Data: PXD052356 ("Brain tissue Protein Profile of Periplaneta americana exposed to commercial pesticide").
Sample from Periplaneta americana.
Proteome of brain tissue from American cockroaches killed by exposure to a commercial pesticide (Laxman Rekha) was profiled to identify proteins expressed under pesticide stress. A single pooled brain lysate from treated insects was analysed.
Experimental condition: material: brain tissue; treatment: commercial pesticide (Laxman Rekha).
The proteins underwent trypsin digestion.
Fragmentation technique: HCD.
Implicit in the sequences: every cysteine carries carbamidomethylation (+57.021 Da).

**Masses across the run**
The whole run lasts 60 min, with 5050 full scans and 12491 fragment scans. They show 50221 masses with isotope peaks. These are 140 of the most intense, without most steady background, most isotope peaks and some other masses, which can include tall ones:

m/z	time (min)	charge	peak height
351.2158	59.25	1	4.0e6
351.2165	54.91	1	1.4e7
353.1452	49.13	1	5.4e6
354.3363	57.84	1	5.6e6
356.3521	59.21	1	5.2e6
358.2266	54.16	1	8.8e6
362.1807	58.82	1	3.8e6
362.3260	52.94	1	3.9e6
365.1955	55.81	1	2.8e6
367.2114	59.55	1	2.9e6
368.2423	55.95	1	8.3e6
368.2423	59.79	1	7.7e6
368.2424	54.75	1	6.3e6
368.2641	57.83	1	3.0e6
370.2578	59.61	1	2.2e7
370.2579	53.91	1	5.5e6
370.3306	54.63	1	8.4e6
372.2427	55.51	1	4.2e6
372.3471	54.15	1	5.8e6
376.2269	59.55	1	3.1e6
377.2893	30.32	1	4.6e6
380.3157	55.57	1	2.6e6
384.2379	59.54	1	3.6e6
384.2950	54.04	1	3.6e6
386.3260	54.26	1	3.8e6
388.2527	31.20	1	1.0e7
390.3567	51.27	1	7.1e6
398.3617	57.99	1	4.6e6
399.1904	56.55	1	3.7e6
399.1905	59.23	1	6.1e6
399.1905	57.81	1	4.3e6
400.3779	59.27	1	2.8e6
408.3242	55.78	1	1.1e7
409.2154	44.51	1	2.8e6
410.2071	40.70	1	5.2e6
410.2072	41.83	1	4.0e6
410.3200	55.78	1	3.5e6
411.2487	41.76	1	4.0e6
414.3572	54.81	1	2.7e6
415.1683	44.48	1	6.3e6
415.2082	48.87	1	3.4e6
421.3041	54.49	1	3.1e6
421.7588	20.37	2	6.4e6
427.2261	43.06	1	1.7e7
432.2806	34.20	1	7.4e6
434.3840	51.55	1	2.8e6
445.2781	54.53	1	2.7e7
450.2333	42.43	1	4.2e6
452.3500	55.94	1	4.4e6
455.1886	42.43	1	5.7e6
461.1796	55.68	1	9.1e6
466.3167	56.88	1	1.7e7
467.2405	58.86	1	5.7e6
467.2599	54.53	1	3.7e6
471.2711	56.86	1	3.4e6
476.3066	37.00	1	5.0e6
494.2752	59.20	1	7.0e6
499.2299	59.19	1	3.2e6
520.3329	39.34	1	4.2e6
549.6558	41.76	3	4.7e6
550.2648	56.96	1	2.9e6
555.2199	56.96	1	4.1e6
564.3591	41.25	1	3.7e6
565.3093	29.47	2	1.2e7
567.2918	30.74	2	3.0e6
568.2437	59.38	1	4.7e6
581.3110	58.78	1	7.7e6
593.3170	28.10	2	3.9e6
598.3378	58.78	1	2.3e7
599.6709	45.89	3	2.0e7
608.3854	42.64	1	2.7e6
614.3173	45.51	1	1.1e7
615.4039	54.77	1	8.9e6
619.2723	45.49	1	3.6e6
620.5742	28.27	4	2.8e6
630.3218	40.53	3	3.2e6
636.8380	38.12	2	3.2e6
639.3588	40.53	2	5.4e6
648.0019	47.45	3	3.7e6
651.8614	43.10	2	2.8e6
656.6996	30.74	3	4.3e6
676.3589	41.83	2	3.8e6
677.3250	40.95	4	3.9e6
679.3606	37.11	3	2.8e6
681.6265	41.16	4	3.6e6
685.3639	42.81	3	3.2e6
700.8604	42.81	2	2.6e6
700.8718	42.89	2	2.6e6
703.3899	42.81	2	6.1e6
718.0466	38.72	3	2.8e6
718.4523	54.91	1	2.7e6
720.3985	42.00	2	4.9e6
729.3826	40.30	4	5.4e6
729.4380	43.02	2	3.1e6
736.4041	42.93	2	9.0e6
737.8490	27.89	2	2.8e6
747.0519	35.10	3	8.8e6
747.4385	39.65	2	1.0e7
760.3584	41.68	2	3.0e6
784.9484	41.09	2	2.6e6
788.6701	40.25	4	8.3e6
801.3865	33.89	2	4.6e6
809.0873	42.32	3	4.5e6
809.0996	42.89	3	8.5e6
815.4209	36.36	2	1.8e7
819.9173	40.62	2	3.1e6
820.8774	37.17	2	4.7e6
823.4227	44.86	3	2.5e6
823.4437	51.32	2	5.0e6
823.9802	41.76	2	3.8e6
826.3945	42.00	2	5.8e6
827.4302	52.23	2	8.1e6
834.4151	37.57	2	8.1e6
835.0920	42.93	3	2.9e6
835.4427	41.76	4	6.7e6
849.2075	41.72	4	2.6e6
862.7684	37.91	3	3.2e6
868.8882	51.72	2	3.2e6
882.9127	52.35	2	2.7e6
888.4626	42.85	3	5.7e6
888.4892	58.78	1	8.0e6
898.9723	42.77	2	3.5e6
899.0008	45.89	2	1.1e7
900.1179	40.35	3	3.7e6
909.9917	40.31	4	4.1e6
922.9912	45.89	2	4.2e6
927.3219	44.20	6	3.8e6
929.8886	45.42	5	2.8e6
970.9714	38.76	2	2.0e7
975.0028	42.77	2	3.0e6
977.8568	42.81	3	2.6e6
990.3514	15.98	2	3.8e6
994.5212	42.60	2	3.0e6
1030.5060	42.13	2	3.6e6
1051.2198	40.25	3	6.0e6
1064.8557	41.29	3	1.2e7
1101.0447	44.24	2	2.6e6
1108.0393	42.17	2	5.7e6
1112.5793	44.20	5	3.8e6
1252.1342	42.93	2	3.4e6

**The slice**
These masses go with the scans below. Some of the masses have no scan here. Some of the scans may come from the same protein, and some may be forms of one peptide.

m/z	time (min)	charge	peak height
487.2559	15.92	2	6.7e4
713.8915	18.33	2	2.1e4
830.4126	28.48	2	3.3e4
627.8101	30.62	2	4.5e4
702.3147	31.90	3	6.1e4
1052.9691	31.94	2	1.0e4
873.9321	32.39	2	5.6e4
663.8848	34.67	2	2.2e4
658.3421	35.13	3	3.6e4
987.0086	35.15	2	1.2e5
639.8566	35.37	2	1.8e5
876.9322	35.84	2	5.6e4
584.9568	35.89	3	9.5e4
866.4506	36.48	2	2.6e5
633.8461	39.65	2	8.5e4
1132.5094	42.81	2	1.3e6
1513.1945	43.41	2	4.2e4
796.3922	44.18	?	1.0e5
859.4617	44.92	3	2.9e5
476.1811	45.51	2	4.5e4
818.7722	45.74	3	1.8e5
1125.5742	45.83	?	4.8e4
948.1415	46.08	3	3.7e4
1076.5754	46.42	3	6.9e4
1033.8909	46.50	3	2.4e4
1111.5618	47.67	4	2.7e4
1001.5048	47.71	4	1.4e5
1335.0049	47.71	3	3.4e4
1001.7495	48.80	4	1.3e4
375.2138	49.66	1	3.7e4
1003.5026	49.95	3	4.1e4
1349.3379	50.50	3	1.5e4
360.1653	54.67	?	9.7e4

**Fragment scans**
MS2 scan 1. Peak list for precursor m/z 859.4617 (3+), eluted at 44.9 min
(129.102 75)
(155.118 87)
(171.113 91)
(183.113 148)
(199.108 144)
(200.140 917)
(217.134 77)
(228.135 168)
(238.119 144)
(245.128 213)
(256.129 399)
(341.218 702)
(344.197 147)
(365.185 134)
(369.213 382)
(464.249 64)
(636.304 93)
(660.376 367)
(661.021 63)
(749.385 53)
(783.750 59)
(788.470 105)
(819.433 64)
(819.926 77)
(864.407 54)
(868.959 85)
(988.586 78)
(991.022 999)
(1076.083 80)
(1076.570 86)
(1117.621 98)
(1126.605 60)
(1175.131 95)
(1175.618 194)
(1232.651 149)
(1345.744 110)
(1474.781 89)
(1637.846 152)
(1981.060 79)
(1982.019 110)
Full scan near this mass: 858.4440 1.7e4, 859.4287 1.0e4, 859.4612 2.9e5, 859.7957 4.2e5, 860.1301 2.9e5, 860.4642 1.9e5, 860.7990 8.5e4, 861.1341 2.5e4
Labelled peaks:
ion	m/z
y3	365.19
y4	464.25
y6	660.38
y7	788.47
y9	988.59
y10	1117.62
y11	1232.65
y12	1345.74
y13	1474.78
y14	1637.85
y14^2	819.43
y15^2	868.96
y17	1981.06
y17^2	991.02
y19^2	1076.08
y20^2	1126.61
y21^2	1175.13
y21^3	783.75
b2	228.14
y1-H2O	129.10
a2	200.14
int. GI	171.11
int. PT	199.11
int. PF-CO	217.13
int. PTG-H2O	238.12
int. PF	245.13
int. PTG	256.13
int. PFV	344.20
int. LPTG	369.21
int. PFVYE	636.30
int. PFVYEL	749.39
Sequences that fit:
  NLPTGIPFVYELDESLKPVVSMK	0.99
Protein: Phosphoglycerate mutase (PGAM2, A0ABQ8TTT6)

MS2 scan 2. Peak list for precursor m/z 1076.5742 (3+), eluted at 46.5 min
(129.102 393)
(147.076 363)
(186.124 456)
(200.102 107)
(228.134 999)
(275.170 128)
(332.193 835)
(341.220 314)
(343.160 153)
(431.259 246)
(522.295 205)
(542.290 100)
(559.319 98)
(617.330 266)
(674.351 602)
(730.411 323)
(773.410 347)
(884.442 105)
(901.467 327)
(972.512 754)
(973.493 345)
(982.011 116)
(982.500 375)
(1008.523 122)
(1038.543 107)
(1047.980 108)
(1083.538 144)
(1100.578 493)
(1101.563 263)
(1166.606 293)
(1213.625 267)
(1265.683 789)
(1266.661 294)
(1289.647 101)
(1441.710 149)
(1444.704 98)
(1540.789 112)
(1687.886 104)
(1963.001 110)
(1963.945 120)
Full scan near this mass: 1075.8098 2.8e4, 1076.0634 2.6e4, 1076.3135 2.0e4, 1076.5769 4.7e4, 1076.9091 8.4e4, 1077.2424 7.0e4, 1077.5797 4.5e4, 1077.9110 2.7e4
Labelled peaks:
ion	m/z
y1	147.08
y2	275.17
y3	332.19
y4	431.26
y5	559.32
y6	674.35
y7	773.41
y8	901.47
y9	972.51
y10	1100.58
y14	1540.79
y18	1963.00
y18^2	982.01
b2	228.13
b3	341.22
b5	617.33
b6	730.41
b10	1166.61
b11	1265.68
b15	1687.89
y5-NH3	542.29
y8-NH3	884.44
y10-NH3	1083.54
y18-NH3^2	973.49
int. GK	186.12
int. QA	200.10
int. QVD	343.16
Sequences that fit:
  INLFEILGEHVPPEVVNNLQAQVDQVGKQ	0.99
Protein: DUF4168 domain-containing protein (ANN_13780, A0ABQ8SW18)

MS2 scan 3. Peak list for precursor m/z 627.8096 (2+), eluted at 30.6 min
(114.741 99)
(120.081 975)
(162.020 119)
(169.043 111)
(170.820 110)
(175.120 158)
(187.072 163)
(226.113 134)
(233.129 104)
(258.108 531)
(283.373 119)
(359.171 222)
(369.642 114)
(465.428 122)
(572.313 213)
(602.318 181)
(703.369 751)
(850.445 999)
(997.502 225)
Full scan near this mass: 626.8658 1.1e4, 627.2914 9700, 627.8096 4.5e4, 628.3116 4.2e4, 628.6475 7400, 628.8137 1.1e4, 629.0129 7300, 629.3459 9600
Labelled peaks:
ion	m/z
y1	175.12
y5	602.32
y6	703.37
y7	850.45
y8	997.50
b2	187.07
b3	258.11
imm. F	120.08
Sequences that fit:
  EGAFFTNEAIR	0.99
Protein: DUF4168 domain-containing protein (ANN_13780, A0ABQ8SW18)

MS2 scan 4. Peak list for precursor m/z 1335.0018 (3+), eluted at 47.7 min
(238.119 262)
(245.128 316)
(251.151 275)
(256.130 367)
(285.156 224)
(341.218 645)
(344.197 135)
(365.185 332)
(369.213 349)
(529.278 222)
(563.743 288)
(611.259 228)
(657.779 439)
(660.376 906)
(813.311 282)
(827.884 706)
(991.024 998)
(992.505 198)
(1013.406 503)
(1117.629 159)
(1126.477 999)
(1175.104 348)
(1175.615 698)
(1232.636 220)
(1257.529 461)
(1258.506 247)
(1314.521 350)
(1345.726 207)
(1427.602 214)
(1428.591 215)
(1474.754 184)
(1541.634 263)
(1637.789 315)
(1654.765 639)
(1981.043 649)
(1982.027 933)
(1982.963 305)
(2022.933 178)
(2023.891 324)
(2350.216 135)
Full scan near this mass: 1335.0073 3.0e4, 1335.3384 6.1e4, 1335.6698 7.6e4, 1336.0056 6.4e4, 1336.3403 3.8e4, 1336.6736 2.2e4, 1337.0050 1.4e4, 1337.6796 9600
Relative to scan 1, this peptide measures about 1426.62 Da heavier. Shared peaks include that scan's y3, y6, y10, y11, y12, y13, y17 and y17^2. Shifted by that mass: that scan's b2 to 1654.77 (b15 here).
Labelled peaks:
ion	m/z
y3	365.19
y6	660.38
y10	1117.63
y11	1232.64
y12	1345.73
y13	1474.75
y17	1981.04
y17^2	991.02
y21^2	1175.10
b2	251.15
b5	611.26
b7	813.31
b9	1013.41
b10	1126.48
b10^2	563.74
b11	1257.53
b12	1314.52
b12^2	657.78
b13	1427.60
b15	1654.77
b15^2	827.88
b19	2022.93
int. PTG-H2O	238.12
int. PF	245.13
int. PTG	256.13
int. GLN	285.16
int. LNL	341.22
int. PFV	344.20
int. LPTG	369.21
y21^2 M+1	1175.62
Sequences that fit:
  HLDNMSDEAIMGLNLPTGIPFVYELDESLKPVVSMK	0.90
Protein: Phosphoglycerate mutase (PGAM2, A0ABQ8TTT6)

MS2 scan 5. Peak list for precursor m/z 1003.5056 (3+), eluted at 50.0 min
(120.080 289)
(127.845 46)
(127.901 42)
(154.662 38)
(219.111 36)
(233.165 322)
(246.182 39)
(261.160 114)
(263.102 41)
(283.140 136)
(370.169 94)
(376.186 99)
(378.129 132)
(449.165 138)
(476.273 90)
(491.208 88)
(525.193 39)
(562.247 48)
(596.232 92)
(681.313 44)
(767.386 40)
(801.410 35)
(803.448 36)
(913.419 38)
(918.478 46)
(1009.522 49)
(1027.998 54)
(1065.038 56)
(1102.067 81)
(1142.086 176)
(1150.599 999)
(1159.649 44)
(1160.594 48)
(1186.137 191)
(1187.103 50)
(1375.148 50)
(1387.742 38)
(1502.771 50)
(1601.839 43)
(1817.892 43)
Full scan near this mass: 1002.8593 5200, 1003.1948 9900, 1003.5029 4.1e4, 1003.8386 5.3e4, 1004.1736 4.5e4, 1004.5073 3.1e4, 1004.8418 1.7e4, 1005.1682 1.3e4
Labelled peaks:
ion	m/z
y2	246.18
y4	476.27
y7	803.45
y8	918.48
y10	1159.65
y12	1387.74
y13	1502.77
y14	1601.84
y18^2	1009.52
y20^2	1102.07
y21^2	1150.60
y22^2	1186.14
b2	261.16
b3	376.19
b4	491.21
y19-NH3^2	1065.04
y21-NH3^2	1142.09
a2	233.17
int. FA	219.11
int. DF	263.10
int. PGQ	283.14
int. PGQS	370.17
int. DDF	378.13
int. DDFA	449.17
imm. F	120.08
Sequences that fit:
  FLDDFAPGQSLSEVDDLLKDVVETEVK	0.99
Protein: Secernin-2 (ANN_12381, A0ABQ8TIC6)

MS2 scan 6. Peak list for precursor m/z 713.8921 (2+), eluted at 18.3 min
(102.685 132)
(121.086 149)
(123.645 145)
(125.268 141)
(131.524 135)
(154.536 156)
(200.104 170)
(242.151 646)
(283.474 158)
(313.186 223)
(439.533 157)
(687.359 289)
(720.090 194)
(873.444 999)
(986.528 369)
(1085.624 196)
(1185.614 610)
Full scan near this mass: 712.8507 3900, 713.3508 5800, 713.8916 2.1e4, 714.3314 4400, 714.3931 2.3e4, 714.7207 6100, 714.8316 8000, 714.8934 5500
Labelled peaks:
ion	m/z
y5	687.36
y7	873.44
y8	986.53
y10	1185.61
b2	242.15
b3	313.19
Sequences that fit:
  LQAQLSVQQQQR	0.90
Protein: Per a allergen (ANN_01758, A0ABQ8TVJ2)

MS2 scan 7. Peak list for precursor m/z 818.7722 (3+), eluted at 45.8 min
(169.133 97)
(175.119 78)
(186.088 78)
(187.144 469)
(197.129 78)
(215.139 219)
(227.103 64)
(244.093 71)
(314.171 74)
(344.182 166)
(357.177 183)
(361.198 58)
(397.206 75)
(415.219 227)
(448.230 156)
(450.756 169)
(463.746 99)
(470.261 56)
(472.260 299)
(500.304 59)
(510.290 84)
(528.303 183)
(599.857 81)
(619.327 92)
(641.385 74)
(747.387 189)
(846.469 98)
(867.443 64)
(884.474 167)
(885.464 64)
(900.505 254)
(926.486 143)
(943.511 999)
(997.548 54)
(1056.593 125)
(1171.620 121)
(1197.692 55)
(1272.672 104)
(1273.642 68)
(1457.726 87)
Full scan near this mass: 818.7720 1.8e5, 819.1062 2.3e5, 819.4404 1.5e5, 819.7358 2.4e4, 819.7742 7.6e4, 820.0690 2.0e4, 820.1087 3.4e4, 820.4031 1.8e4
Labelled peaks:
ion	m/z
y1	175.12
y2	361.20
y3	448.23
y4	619.33
y5	747.39
y7	943.51
y7^2	472.26
y8	1056.59
y9	1171.62
y10	1272.67
b2	215.14
b3	344.18
b4	415.22
b5	528.30
b6	641.39
b8	884.47
b9	997.55
y7-NH3	926.49
y7-NH3^2	463.75
b2-H2O	197.13
b4-H2O	397.21
b5-H2O	510.29
b8-NH3	867.44
a2	187.14
a5	500.30
int. GQ	186.09
int. NE	244.09
int. LEA	314.17
int. LNE	357.18
int. ILNE	470.26
Sequences that fit:
  TLEAILNEIGQTDLPVQK(carb)SWR	0.90
Protein: Phosphoglycerate mutase (PGAM2, A0ABQ8TTT6)

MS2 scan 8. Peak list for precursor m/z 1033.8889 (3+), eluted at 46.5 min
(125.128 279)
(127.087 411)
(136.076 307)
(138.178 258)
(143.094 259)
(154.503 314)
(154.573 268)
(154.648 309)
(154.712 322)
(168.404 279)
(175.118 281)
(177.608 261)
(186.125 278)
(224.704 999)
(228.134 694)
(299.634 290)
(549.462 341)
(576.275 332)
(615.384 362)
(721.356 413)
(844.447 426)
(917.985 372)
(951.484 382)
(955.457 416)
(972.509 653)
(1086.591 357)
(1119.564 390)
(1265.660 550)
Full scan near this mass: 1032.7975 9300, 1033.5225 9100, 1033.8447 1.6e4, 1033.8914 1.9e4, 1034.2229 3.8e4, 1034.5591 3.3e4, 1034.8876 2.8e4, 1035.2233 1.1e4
Compared with scan 2, this peptide measures about 128.06 Da lighter. The peaks in common include that scan's b2. Moved by the same mass, divided by the ion's charge: scan 2's y9 to 844.45 (y8 here), y10 to 972.51 (y9 here), y18^2 to 917.99 (y17^2 here).
Labelled peaks:
ion	m/z
y8	844.45
y9	972.51
y17^2	917.99
b2	228.13
y2-H2O	186.13
Sequences that fit:
  INLFEILGEHVPPEVVNNLQAQVDQVGK	0.60
Protein: DUF4168 domain-containing protein (ANN_13780, A0ABQ8SW18), if the peptide is right

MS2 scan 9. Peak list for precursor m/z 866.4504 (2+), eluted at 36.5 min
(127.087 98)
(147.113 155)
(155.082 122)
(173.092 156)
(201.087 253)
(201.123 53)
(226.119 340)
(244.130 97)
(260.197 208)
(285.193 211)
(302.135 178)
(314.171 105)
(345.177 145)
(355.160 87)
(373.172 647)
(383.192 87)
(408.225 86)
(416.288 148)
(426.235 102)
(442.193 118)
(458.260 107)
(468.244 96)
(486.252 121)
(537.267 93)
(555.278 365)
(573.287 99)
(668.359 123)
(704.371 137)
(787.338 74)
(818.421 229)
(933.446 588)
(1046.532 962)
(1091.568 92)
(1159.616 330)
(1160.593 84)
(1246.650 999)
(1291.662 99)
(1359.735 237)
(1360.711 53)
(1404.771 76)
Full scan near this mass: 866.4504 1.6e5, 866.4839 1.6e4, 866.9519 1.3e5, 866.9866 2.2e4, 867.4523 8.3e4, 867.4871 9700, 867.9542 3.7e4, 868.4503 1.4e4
Labelled peaks: no ion series assigned
Sequences that fit: unidentified

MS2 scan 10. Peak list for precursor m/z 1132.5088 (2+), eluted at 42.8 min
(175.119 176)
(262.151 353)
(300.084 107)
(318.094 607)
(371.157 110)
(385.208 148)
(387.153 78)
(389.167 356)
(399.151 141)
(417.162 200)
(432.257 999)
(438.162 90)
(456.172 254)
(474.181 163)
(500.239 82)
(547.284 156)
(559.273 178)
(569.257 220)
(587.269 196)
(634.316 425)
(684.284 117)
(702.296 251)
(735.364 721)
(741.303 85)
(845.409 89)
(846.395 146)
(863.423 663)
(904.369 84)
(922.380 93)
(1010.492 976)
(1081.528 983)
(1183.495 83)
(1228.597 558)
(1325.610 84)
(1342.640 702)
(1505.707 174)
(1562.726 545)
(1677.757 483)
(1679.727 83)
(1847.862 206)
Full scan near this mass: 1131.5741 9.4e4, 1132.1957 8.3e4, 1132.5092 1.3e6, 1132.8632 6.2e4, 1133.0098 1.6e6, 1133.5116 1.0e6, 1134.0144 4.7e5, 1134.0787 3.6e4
Labelled peaks: no ion series assigned
Sequences that fit: no confident match

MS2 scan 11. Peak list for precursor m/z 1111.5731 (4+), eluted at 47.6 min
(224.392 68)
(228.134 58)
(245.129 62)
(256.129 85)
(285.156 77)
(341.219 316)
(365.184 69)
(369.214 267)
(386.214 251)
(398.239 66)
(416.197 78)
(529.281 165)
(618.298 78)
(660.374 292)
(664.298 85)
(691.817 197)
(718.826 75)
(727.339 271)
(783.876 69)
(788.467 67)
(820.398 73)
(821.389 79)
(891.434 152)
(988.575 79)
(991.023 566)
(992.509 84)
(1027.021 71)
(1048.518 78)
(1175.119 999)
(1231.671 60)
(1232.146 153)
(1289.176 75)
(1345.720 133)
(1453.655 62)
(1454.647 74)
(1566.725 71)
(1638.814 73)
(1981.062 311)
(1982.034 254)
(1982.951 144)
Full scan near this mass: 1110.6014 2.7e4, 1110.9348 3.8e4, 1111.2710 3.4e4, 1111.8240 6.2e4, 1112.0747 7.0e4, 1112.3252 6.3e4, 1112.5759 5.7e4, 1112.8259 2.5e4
Labelled peaks:
ion	m/z
y3	365.18
y6	660.37
y7	788.47
y9	988.58
y12	1345.72
y17	1981.06
y17^2	991.02
y21^2	1175.12
y22^2	1231.67
b12^2	691.82
b13	1453.66
b13^2	727.34
b14^2	783.88
b23^2	1232.15
b11-H2O^2	618.30
b13-NH3^2	718.83
b36-NH3^2	1982.03
int. LN	228.13
int. IM	245.13
int. PTG	256.13
int. GLN	285.16
int. LNL	341.22
int. LPTG	369.21
int. GLNL	398.24
int. MGLN	416.20
b13 M+1	1454.65
Sequences that fit:
  GIVK(carb)HLDNMSDEAIMGLNLPTGIPFVYELDESLKPVVSMK	0.25
  (carb)-GIVKHLDNMSDEAIMGLNLPTGIPFVYELDESLKPVVSMK	0.05
Protein: Phosphoglycerate mutase (PGAM2, A0ABQ8TTT6), if the peptide is right

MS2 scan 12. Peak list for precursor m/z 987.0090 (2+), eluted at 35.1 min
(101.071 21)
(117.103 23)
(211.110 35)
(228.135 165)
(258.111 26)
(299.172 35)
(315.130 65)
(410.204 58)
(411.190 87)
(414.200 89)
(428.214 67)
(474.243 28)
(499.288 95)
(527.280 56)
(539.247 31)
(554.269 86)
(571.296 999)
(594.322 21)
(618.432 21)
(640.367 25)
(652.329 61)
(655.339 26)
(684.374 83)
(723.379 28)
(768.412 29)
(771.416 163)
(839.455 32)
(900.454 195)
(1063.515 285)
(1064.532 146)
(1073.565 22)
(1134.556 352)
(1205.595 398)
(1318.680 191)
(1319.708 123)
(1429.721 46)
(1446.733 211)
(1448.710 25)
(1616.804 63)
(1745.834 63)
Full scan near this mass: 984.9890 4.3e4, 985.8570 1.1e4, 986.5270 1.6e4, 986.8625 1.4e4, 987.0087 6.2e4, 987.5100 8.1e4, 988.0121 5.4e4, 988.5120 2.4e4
Labelled peaks:
ion	m/z
y4	474.24
y5	571.30
y6	684.37
y7	771.42
y8	900.45
y9	1063.52
y10	1134.56
y11	1205.60
y12	1318.68
y13	1446.73
b2	228.14
b4	414.20
b5	527.28
b6	655.34
b8	839.46
b10	1073.57
y5-NH3	554.27
y13-NH3	1429.72
b2-NH3	211.11
a5	499.29
int. QE	258.11
int. GIQ	299.17
int. QEG	315.13
int. QEGI	428.21
imm. Q	101.07
Sequences that fit:
  VQEGIQLAAYESIPGNQR	0.99
Protein: DUF4168 domain-containing protein (ANN_13780, A0ABQ8SW18)

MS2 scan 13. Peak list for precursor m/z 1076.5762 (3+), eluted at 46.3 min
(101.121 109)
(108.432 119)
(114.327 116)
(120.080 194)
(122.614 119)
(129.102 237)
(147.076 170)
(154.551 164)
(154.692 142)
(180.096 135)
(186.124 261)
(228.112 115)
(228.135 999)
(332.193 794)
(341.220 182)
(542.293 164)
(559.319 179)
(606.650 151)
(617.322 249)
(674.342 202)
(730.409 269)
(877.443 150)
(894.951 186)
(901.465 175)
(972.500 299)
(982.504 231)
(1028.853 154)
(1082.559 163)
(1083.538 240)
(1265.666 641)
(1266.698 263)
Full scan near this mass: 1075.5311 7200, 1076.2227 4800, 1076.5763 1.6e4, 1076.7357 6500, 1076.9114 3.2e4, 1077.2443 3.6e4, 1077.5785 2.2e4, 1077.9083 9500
The same precursor as scan 2 and at about the same time. Shared peaks include that scan's b6, b11, y1, y3, y5, y6, y8 and y9.
Labelled peaks:
ion	m/z
y1	147.08
y3	332.19
y5	559.32
y6	674.34
y8	901.47
y9	972.50
b2	228.14
b3	341.22
b5	617.32
b6	730.41
b11	1265.67
y5-NH3	542.29
y10-H2O	1082.56
y10-NH3	1083.54
int. GK	186.12
imm. F	120.08
Sequences that fit:
  INLFEILGEHVPPEVVNNLQAQVDQVGKQ	0.90
Protein: DUF4168 domain-containing protein (ANN_13780, A0ABQ8SW18)

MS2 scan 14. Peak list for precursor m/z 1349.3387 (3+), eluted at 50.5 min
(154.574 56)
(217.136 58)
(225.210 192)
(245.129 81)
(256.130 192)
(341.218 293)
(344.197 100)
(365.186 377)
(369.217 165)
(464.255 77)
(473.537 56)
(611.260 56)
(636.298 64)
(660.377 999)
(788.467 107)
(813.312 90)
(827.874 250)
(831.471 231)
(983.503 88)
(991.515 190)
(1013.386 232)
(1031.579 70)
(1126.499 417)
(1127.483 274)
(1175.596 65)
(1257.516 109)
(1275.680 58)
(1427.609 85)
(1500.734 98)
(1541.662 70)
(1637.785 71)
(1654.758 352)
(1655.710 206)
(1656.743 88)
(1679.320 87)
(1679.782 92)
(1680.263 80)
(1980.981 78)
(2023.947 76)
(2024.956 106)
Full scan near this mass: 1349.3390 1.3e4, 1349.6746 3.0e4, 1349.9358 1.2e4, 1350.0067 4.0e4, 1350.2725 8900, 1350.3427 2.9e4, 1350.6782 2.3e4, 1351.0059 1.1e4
Labelled peaks:
ion	m/z
y3	365.19
y4	464.26
y6	660.38
y7	831.47
y9	1031.58
y11	1275.68
b5	611.26
b7	813.31
b9	1013.39
b10	1126.50
b11	1257.52
b13	1427.61
b14	1541.66
b15	1654.76
b15^2	827.87
y13-NH3	1500.73
int. IM-CO	217.14
int. IM	245.13
int. PTG	256.13
int. LNL	341.22
int. PFV	344.20
int. PFVYE	636.30
Sequences that fit:
  HLDNMSDEAIMGLNLPTGIPFVYELDESLK(carb)PVVSMK	0.40
Protein: Phosphoglycerate mutase (PGAM2, A0ABQ8TTT6), if the peptide is right

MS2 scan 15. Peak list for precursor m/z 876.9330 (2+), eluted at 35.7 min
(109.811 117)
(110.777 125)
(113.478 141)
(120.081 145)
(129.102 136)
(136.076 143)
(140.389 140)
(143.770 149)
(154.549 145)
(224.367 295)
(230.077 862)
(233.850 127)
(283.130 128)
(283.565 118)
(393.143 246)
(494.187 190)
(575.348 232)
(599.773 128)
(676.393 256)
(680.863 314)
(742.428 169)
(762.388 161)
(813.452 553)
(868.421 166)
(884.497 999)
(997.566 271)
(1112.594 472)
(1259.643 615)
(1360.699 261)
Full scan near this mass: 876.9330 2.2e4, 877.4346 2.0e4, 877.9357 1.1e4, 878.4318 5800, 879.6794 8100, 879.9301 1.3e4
Labelled peaks:
ion	m/z
y5	575.35
y6	676.39
y7	813.45
y8	884.50
y9	997.57
y10	1112.59
y11	1259.64
y12	1360.70
y12^2	680.86
y13^2	762.39
b2	230.08
b3	393.14
b4	494.19
precursor-NH3^2	868.42
imm. F	120.08
imm. Y	136.08
Sequences that fit:
  DNYTFDIAHTSVLTR	0.99
Protein: Phosphoglycerate mutase (PGAM2, A0ABQ8TTT6)

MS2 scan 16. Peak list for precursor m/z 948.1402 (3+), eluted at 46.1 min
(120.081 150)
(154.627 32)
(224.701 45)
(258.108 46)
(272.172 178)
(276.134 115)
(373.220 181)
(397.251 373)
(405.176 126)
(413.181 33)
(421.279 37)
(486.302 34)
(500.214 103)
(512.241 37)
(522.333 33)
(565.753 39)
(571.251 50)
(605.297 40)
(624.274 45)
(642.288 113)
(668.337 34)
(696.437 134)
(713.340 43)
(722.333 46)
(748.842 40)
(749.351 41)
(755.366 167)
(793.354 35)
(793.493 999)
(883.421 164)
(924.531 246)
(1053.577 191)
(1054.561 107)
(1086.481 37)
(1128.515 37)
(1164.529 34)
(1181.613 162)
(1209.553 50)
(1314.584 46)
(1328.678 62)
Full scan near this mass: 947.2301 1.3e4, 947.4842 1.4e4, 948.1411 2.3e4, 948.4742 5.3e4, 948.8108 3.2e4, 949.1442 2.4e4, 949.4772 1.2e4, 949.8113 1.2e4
Labelled peaks:
ion	m/z
y2	272.17
y3	373.22
y4	486.30
y6	696.44
y7	793.49
y7^2	397.25
y8	924.53
y9	1053.58
y10	1181.61
y11	1328.68
b4	500.21
b5	571.25
b6	642.29
b7	755.37
b8	883.42
b11	1128.52
b6-H2O	624.27
int. QE	258.11
int. FQ	276.13
int. FQE	405.18
int. PWE	413.18
int. PPLL	421.28
int. PWEAAL	668.34
imm. F	120.08
Sequences that fit:
  SPWEAALQTGSVDTAFQEMPPLLTPR	0.99
Protein: Uncharacterized protein (ANN_06630, A0ABQ8TEX6)

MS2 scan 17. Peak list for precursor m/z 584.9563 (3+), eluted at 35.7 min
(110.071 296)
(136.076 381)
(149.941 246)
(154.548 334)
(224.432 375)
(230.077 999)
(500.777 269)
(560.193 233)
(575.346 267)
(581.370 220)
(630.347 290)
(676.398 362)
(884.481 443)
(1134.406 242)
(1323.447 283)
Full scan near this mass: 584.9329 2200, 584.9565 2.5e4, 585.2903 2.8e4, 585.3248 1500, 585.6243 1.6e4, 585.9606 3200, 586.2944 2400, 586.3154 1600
Same neutral mass as scan 15, at another charge and at about the same time. Recurring here: that scan's b2, y5, y6 and y8.
Labelled peaks:
ion	m/z
y5	575.35
y6	676.40
y8	884.48
y11^2	630.35
b2	230.08
imm. H	110.07
imm. Y	136.08
Sequences that fit:
  DNYTFDIAHTSVLTR	0.90
Protein: Phosphoglycerate mutase (PGAM2, A0ABQ8TTT6)

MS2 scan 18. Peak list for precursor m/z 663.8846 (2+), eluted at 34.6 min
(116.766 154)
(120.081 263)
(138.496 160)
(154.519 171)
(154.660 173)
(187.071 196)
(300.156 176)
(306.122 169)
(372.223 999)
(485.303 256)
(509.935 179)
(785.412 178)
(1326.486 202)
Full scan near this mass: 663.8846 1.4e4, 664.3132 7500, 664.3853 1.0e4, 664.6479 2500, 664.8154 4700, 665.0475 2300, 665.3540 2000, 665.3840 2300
Labelled peaks:
ion	m/z
y3	372.22
y4	485.30
b2	187.07
b3	300.16
Sequences that fit:
  DALSTQIIIPQK	0.90
Protein: Rab GDP dissociation inhibitor (GDI1, A0ABQ8SP53)

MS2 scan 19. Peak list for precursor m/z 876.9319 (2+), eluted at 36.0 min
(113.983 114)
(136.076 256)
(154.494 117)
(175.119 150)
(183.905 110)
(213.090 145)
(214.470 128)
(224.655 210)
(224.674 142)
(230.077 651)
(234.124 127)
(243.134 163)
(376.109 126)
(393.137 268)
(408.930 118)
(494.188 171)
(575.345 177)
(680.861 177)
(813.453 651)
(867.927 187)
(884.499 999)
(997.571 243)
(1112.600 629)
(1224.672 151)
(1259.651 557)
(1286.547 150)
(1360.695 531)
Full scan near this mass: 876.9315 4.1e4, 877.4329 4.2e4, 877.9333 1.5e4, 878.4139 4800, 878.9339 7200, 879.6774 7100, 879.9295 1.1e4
The same neutral mass as scan 17, at another charge and at about the same time. Recurring here: scan 17's b2, y5 and y8.
Labelled peaks:
ion	m/z
y1	175.12
y5	575.35
y7	813.45
y8	884.50
y9	997.57
y10	1112.60
y11	1259.65
y12	1360.70
y12^2	680.86
b2	230.08
b3	393.14
b4	494.19
b3-NH3	376.11
precursor-H2O^2	867.93
imm. Y	136.08
Sequences that fit:
  DNYTFDIAHTSVLTR	0.99
Protein: Phosphoglycerate mutase (PGAM2, A0ABQ8TTT6)

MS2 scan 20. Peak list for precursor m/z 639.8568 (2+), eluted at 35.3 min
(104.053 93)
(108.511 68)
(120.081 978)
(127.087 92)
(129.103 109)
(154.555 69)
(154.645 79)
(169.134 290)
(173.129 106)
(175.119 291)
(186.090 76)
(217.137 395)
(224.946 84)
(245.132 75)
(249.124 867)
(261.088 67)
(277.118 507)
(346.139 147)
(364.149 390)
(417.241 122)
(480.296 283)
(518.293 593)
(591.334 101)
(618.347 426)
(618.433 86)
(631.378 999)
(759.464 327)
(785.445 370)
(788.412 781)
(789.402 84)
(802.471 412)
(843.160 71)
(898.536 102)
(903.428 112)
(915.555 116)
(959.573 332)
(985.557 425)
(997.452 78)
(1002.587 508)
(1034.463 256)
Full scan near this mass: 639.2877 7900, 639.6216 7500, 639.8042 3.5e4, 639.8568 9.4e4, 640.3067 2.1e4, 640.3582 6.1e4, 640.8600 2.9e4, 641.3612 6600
Labelled peaks:
ion	m/z
y1	175.12
y3	417.24
y4	518.29
y5	631.38
y6	802.47
y7	915.56
y8	1002.59
b2	277.12
b3	364.15
y6-NH3	785.45
y7-NH3	898.54
y8-NH3	985.56
b3-H2O	346.14
a2	249.12
imm. F	120.08
Sequences that fit:
  FESLK(carb)LTIER	0.90
Protein: Phosphoglycerate mutase (PGAM2, A0ABQ8TTT6)

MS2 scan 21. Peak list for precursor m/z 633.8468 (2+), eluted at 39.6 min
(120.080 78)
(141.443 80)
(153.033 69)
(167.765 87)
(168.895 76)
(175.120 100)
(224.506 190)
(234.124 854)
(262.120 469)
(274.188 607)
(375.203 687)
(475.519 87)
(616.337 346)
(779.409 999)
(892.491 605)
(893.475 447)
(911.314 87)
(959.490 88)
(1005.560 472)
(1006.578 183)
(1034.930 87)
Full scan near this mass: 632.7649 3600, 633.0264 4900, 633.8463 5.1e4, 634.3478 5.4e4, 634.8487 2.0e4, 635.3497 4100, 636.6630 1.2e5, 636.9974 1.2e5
Labelled peaks:
ion	m/z
y1	175.12
y2	274.19
y5	616.34
y6	779.41
y7	892.49
y8	1005.56
b2	262.12
b3	375.20
a2	234.12
imm. F	120.08
Sequences that fit:
  NFLIYVQDVR	0.99
Protein: Rab GDP dissociation inhibitor (GDI1, A0ABQ8SP53)

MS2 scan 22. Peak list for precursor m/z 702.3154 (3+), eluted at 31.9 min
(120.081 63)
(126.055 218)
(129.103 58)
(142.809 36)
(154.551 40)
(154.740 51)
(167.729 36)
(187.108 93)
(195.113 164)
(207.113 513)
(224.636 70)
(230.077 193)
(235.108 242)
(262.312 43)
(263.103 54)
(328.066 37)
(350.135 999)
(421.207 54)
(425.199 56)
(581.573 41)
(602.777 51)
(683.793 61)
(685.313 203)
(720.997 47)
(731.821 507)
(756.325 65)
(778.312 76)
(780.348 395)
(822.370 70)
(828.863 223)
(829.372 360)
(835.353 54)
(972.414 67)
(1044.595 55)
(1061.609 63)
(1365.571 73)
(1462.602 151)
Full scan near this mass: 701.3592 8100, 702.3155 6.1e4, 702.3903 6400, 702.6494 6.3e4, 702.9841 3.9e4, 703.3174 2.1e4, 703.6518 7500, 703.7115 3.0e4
Labelled peaks:
ion	m/z
y3	425.20
y5	685.31
y6	822.37
y11	1365.57
y12	1462.60
y12^2	731.82
y13^2	780.35
y14^2	828.86
b2	235.11
b3	350.14
y1-H2O	129.10
a2	207.11
int. PP	195.11
int. FD	263.10
imm. F	120.08
Sequences that fit:
  SFDVPPPPMEADHPYYDK	0.99
Protein: Phosphoglycerate mutase (PGAM2, A0ABQ8TTT6)

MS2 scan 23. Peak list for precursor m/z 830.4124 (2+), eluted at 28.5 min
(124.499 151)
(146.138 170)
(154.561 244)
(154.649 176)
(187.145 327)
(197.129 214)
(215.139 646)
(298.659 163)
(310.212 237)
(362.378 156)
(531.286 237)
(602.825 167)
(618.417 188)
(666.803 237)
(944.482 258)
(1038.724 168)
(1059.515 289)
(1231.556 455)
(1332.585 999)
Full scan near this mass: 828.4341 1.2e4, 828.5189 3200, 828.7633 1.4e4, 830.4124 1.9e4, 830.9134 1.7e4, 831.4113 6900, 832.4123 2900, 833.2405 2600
Labelled peaks:
ion	m/z
y4	531.29
y8	944.48
y9	1059.52
y11	1231.56
y12	1332.59
y12^2	666.80
b2	215.14
b2-H2O	197.13
b3-H2O	310.21
a2	187.15
Sequences that fit:
  ITITGDN(deam)GQEVEINR	0.90
Protein: cAMP-dependent protein kinase type II regulatory subunit (PKAR2, A0ABQ8TS11)

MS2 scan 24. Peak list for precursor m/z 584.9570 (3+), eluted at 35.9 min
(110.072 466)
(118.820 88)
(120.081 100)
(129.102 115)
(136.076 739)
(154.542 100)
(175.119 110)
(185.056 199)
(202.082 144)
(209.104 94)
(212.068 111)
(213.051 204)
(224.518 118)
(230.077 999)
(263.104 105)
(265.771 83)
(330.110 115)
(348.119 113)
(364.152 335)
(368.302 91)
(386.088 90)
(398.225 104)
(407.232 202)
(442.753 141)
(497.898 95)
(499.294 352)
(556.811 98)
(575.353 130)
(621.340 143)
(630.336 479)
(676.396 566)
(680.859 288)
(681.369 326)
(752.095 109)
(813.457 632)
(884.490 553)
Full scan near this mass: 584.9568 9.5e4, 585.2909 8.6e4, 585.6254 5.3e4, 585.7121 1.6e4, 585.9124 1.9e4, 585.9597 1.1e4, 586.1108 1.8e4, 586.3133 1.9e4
The same neutral mass as scan 19, at another charge and at about the same time. Shared peaks include that scan's b2, y1, y5, y7, y8 and y12^2.
Labelled peaks:
ion	m/z
y1	175.12
y5	575.35
y6	676.40
y7	813.46
y7^2	407.23
y8	884.49
y8^2	442.75
y9^2	499.29
y10^2	556.81
y11^2	630.34
y12^2	680.86
b2	230.08
y7-H2O^2	398.23
y11-H2O^2	621.34
b2-H2O	212.07
b2-NH3	213.05
a2	202.08
int. AH	209.10
int. FD	263.10
int. TFD	364.15
imm. H	110.07
imm. F	120.08
imm. Y	136.08
Sequences that fit:
  DNYTFDIAHTSVLTR	0.99
Protein: Phosphoglycerate mutase (PGAM2, A0ABQ8TTT6)

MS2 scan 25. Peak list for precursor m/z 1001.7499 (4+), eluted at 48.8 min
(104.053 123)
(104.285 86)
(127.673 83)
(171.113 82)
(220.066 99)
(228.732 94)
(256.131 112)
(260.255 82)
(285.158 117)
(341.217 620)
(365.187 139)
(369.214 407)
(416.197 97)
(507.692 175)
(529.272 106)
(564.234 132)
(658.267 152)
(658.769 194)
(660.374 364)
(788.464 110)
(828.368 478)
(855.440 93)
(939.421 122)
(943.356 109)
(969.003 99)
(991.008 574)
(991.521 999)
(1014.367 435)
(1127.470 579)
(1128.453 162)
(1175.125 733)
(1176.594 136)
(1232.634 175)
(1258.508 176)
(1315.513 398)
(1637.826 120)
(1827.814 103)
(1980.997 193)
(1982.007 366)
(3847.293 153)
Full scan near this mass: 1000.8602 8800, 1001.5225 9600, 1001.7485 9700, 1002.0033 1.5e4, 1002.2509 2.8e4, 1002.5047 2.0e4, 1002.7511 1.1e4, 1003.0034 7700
Against scan 4, this peptide measures about 0.99 Da heavier. The peaks in common include scan 4's y3, y6, y11, y17^2 and y21^2. Moved by the same mass, divided by the ion's charge: scan 4's b10 to 1127.47, b10^2 to 564.23, b11 to 1258.51, b12 to 1315.51, b12^2 to 658.27.
Labelled peaks:
ion	m/z
y3	365.19
y6	660.37
y7	788.46
y11	1232.63
y14	1637.83
y17	1981.00
y17^2	991.01
y21^2	1175.13
b8	943.36
b9	1014.37
b9^2	507.69
b10	1127.47
b10^2	564.23
b11	1258.51
b12	1315.51
b12^2	658.27
b15^2	828.37
int. GL	171.11
int. LNL	341.22
int. LPTG	369.21
imm. M	104.05
b12^2 M+1	658.77
y17 M+1	1982.01
Sequences that fit:
  HLDN(deam)MSDEAIMGLNLPTGIPFVYELDESLKPVVSMK	0.75
Protein: Phosphoglycerate mutase (PGAM2, A0ABQ8TTT6), if the peptide is right

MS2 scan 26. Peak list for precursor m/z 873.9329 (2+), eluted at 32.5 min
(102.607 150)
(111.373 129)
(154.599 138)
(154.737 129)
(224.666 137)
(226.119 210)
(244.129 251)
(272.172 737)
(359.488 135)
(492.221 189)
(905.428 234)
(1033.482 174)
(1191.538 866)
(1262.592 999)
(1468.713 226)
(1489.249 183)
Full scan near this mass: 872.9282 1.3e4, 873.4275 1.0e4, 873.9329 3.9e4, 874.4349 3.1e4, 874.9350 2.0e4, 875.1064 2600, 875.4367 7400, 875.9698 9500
Labelled peaks:
ion	m/z
y4	492.22
y8	905.43
y9	1033.48
y12	1262.59
b3	244.13
b3-H2O	226.12
Sequences that fit:
  AATIQAGTQGAVWAMDR	0.90
Protein: cAMP-dependent protein kinase type II regulatory subunit (PKAR2, A0ABQ8TS11)

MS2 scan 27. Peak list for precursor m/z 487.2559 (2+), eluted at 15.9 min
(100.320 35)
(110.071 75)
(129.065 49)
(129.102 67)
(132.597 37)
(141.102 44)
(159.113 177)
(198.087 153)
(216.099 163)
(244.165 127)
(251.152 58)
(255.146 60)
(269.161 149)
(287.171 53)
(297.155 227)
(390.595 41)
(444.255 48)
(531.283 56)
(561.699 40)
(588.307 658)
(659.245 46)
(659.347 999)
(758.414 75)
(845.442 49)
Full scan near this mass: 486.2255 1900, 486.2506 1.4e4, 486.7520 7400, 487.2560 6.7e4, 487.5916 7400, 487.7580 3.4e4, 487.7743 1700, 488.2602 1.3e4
Labelled peaks: no ion series assigned
Sequences that fit: no peptide assigned

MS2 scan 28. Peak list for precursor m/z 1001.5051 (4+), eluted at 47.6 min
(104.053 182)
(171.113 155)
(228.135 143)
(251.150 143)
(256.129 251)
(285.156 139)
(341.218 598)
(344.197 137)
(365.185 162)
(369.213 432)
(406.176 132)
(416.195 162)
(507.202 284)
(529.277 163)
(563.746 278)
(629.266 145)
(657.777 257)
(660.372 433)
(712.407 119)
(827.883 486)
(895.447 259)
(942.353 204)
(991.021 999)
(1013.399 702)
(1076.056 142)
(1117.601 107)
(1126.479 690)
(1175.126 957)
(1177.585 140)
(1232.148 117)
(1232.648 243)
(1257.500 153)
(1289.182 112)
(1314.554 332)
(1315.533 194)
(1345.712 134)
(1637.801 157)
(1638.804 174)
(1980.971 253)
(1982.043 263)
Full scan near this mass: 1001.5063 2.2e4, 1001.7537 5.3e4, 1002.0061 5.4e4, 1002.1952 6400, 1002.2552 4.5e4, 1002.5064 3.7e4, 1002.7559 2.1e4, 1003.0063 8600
The same neutral mass as scan 4, in a different charge state and at about the same time. Recurring here: scan 4's b10^2, b12^2, b15^2, y3, y6, y11, y17^2 and y21^2.
Labelled peaks:
ion	m/z
y3	365.19
y6	660.37
y11	1232.65
y17^2	991.02
y21^2	1175.13
b2	251.15
b8	942.35
b9	1013.40
b9^2	507.20
b10	1126.48
b10^2	563.75
b11^2	629.27
b12	1314.55
b12^2	657.78
b15^2	827.88
y20-H2O^2	1117.60
int. GL	171.11
int. LN	228.14
int. PTG	256.13
int. GLN	285.16
int. LNL	341.22
int. PFV	344.20
int. LPTG	369.21
int. MGLN	416.20
imm. M	104.05
Sequences that fit:
  HLDNMSDEAIMGLNLPTGIPFVYELDESLKPVVSMK	0.90
Protein: Phosphoglycerate mutase (PGAM2, A0ABQ8TTT6)

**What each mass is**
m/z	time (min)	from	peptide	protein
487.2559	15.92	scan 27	no label	-
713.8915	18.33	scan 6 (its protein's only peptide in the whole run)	LQAQLSVQQQQR	Per a allergen (A0ABQ8TVJ2) (rests on one peptide)
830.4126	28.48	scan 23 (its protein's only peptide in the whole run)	ITITGDN(deam)GQEVEINR	PKAR2 (rests on one peptide)
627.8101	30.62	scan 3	EGAFFTNEAIR	DUF4168 domain-containing protein (A0ABQ8SW18)
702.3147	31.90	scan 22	SFDVPPPPMEADHPYYDK	PGAM2
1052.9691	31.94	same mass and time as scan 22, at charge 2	SFDVPPPPMEADHPYYDK	PGAM2
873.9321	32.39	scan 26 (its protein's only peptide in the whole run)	AATIQAGTQGAVWAMDR	PKAR2 (rests on one peptide)
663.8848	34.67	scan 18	DALSTQIIIPQK	GDI1
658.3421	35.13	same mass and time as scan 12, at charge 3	VQEGIQLAAYESIPGNQR	DUF4168 domain-containing protein (A0ABQ8SW18)
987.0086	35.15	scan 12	VQEGIQLAAYESIPGNQR	DUF4168 domain-containing protein (A0ABQ8SW18)
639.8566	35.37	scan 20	FESLK(carb)LTIER	PGAM2
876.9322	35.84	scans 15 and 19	DNYTFDIAHTSVLTR	PGAM2
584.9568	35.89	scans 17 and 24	DNYTFDIAHTSVLTR	PGAM2
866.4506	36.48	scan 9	no label	-
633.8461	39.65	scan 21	NFLIYVQDVR	GDI1
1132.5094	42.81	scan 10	no label	-
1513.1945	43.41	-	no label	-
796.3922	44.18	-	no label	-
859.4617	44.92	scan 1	NLPTGIPFVYELDESLKPVVSMK	PGAM2
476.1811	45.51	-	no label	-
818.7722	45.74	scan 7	TLEAILNEIGQTDLPVQK(carb)SWR	PGAM2
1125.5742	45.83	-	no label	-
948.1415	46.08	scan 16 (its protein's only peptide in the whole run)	SPWEAALQTGSVDTAFQEMPPLLTPR	Uncharacterized protein (A0ABQ8TEX6) (rests on one peptide)
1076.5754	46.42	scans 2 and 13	INLFEILGEHVPPEVVNNLQAQVDQVGKQ	DUF4168 domain-containing protein (A0ABQ8SW18)
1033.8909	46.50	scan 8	INLFEILGEHVPPEVVNNLQAQVDQVGK (uncertain)	DUF4168 domain-containing protein (A0ABQ8SW18), if the peptide is right
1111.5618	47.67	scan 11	GIVK(carb)HLDNMSDEAIMGLNLPTGIPFVYELDESLKPVVSMK (only a guess)	PGAM2, if the peptide is right
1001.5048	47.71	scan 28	HLDNMSDEAIMGLNLPTGIPFVYELDESLKPVVSMK	PGAM2
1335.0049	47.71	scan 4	HLDNMSDEAIMGLNLPTGIPFVYELDESLKPVVSMK	PGAM2
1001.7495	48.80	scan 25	HLDN(deam)MSDEAIMGLNLPTGIPFVYELDESLKPVVSMK (uncertain)	PGAM2, if the peptide is right
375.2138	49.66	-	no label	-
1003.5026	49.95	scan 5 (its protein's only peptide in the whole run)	FLDDFAPGQSLSEVDDLLKDVVETEVK	Secernin-2 (A0ABQ8TIC6) (rests on one peptide)
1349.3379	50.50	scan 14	HLDNMSDEAIMGLNLPTGIPFVYELDESLK(carb)PVVSMK (only a guess)	PGAM2, if the peptide is right
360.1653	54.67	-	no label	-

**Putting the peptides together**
- Scans 1, 4, 7, 15, 17, 19, 20, 22, 24 and 28: 6 peptides of Phosphoglycerate mutase (PGAM2, A0ABQ8TTT6). These scans cover residues 48-62, 66-86, 118-135, 154-163 and 197-232 of its 254 residues. Scans 11, 14 and 25 may belong here too.
- Scans 2, 3, 12 and 13: 3 peptides of DUF4168 domain-containing protein (ANN_13780, A0ABQ8SW18). These scans cover residues 32-42 and 59-105 of its 105 residues. Scan 8 may belong here too.
- Scans 18 and 21: 2 peptides of Rab GDP dissociation inhibitor (GDI1, A0ABQ8SP53). These scans cover residues 141-150 and 312-323 of its 442 residues.
- Scans 23 and 26: 2 peptides of cAMP-dependent protein kinase type II regulatory subunit (PKAR2, A0ABQ8TS11). These scans cover residues 228-244 and 318-332 of its 406 residues.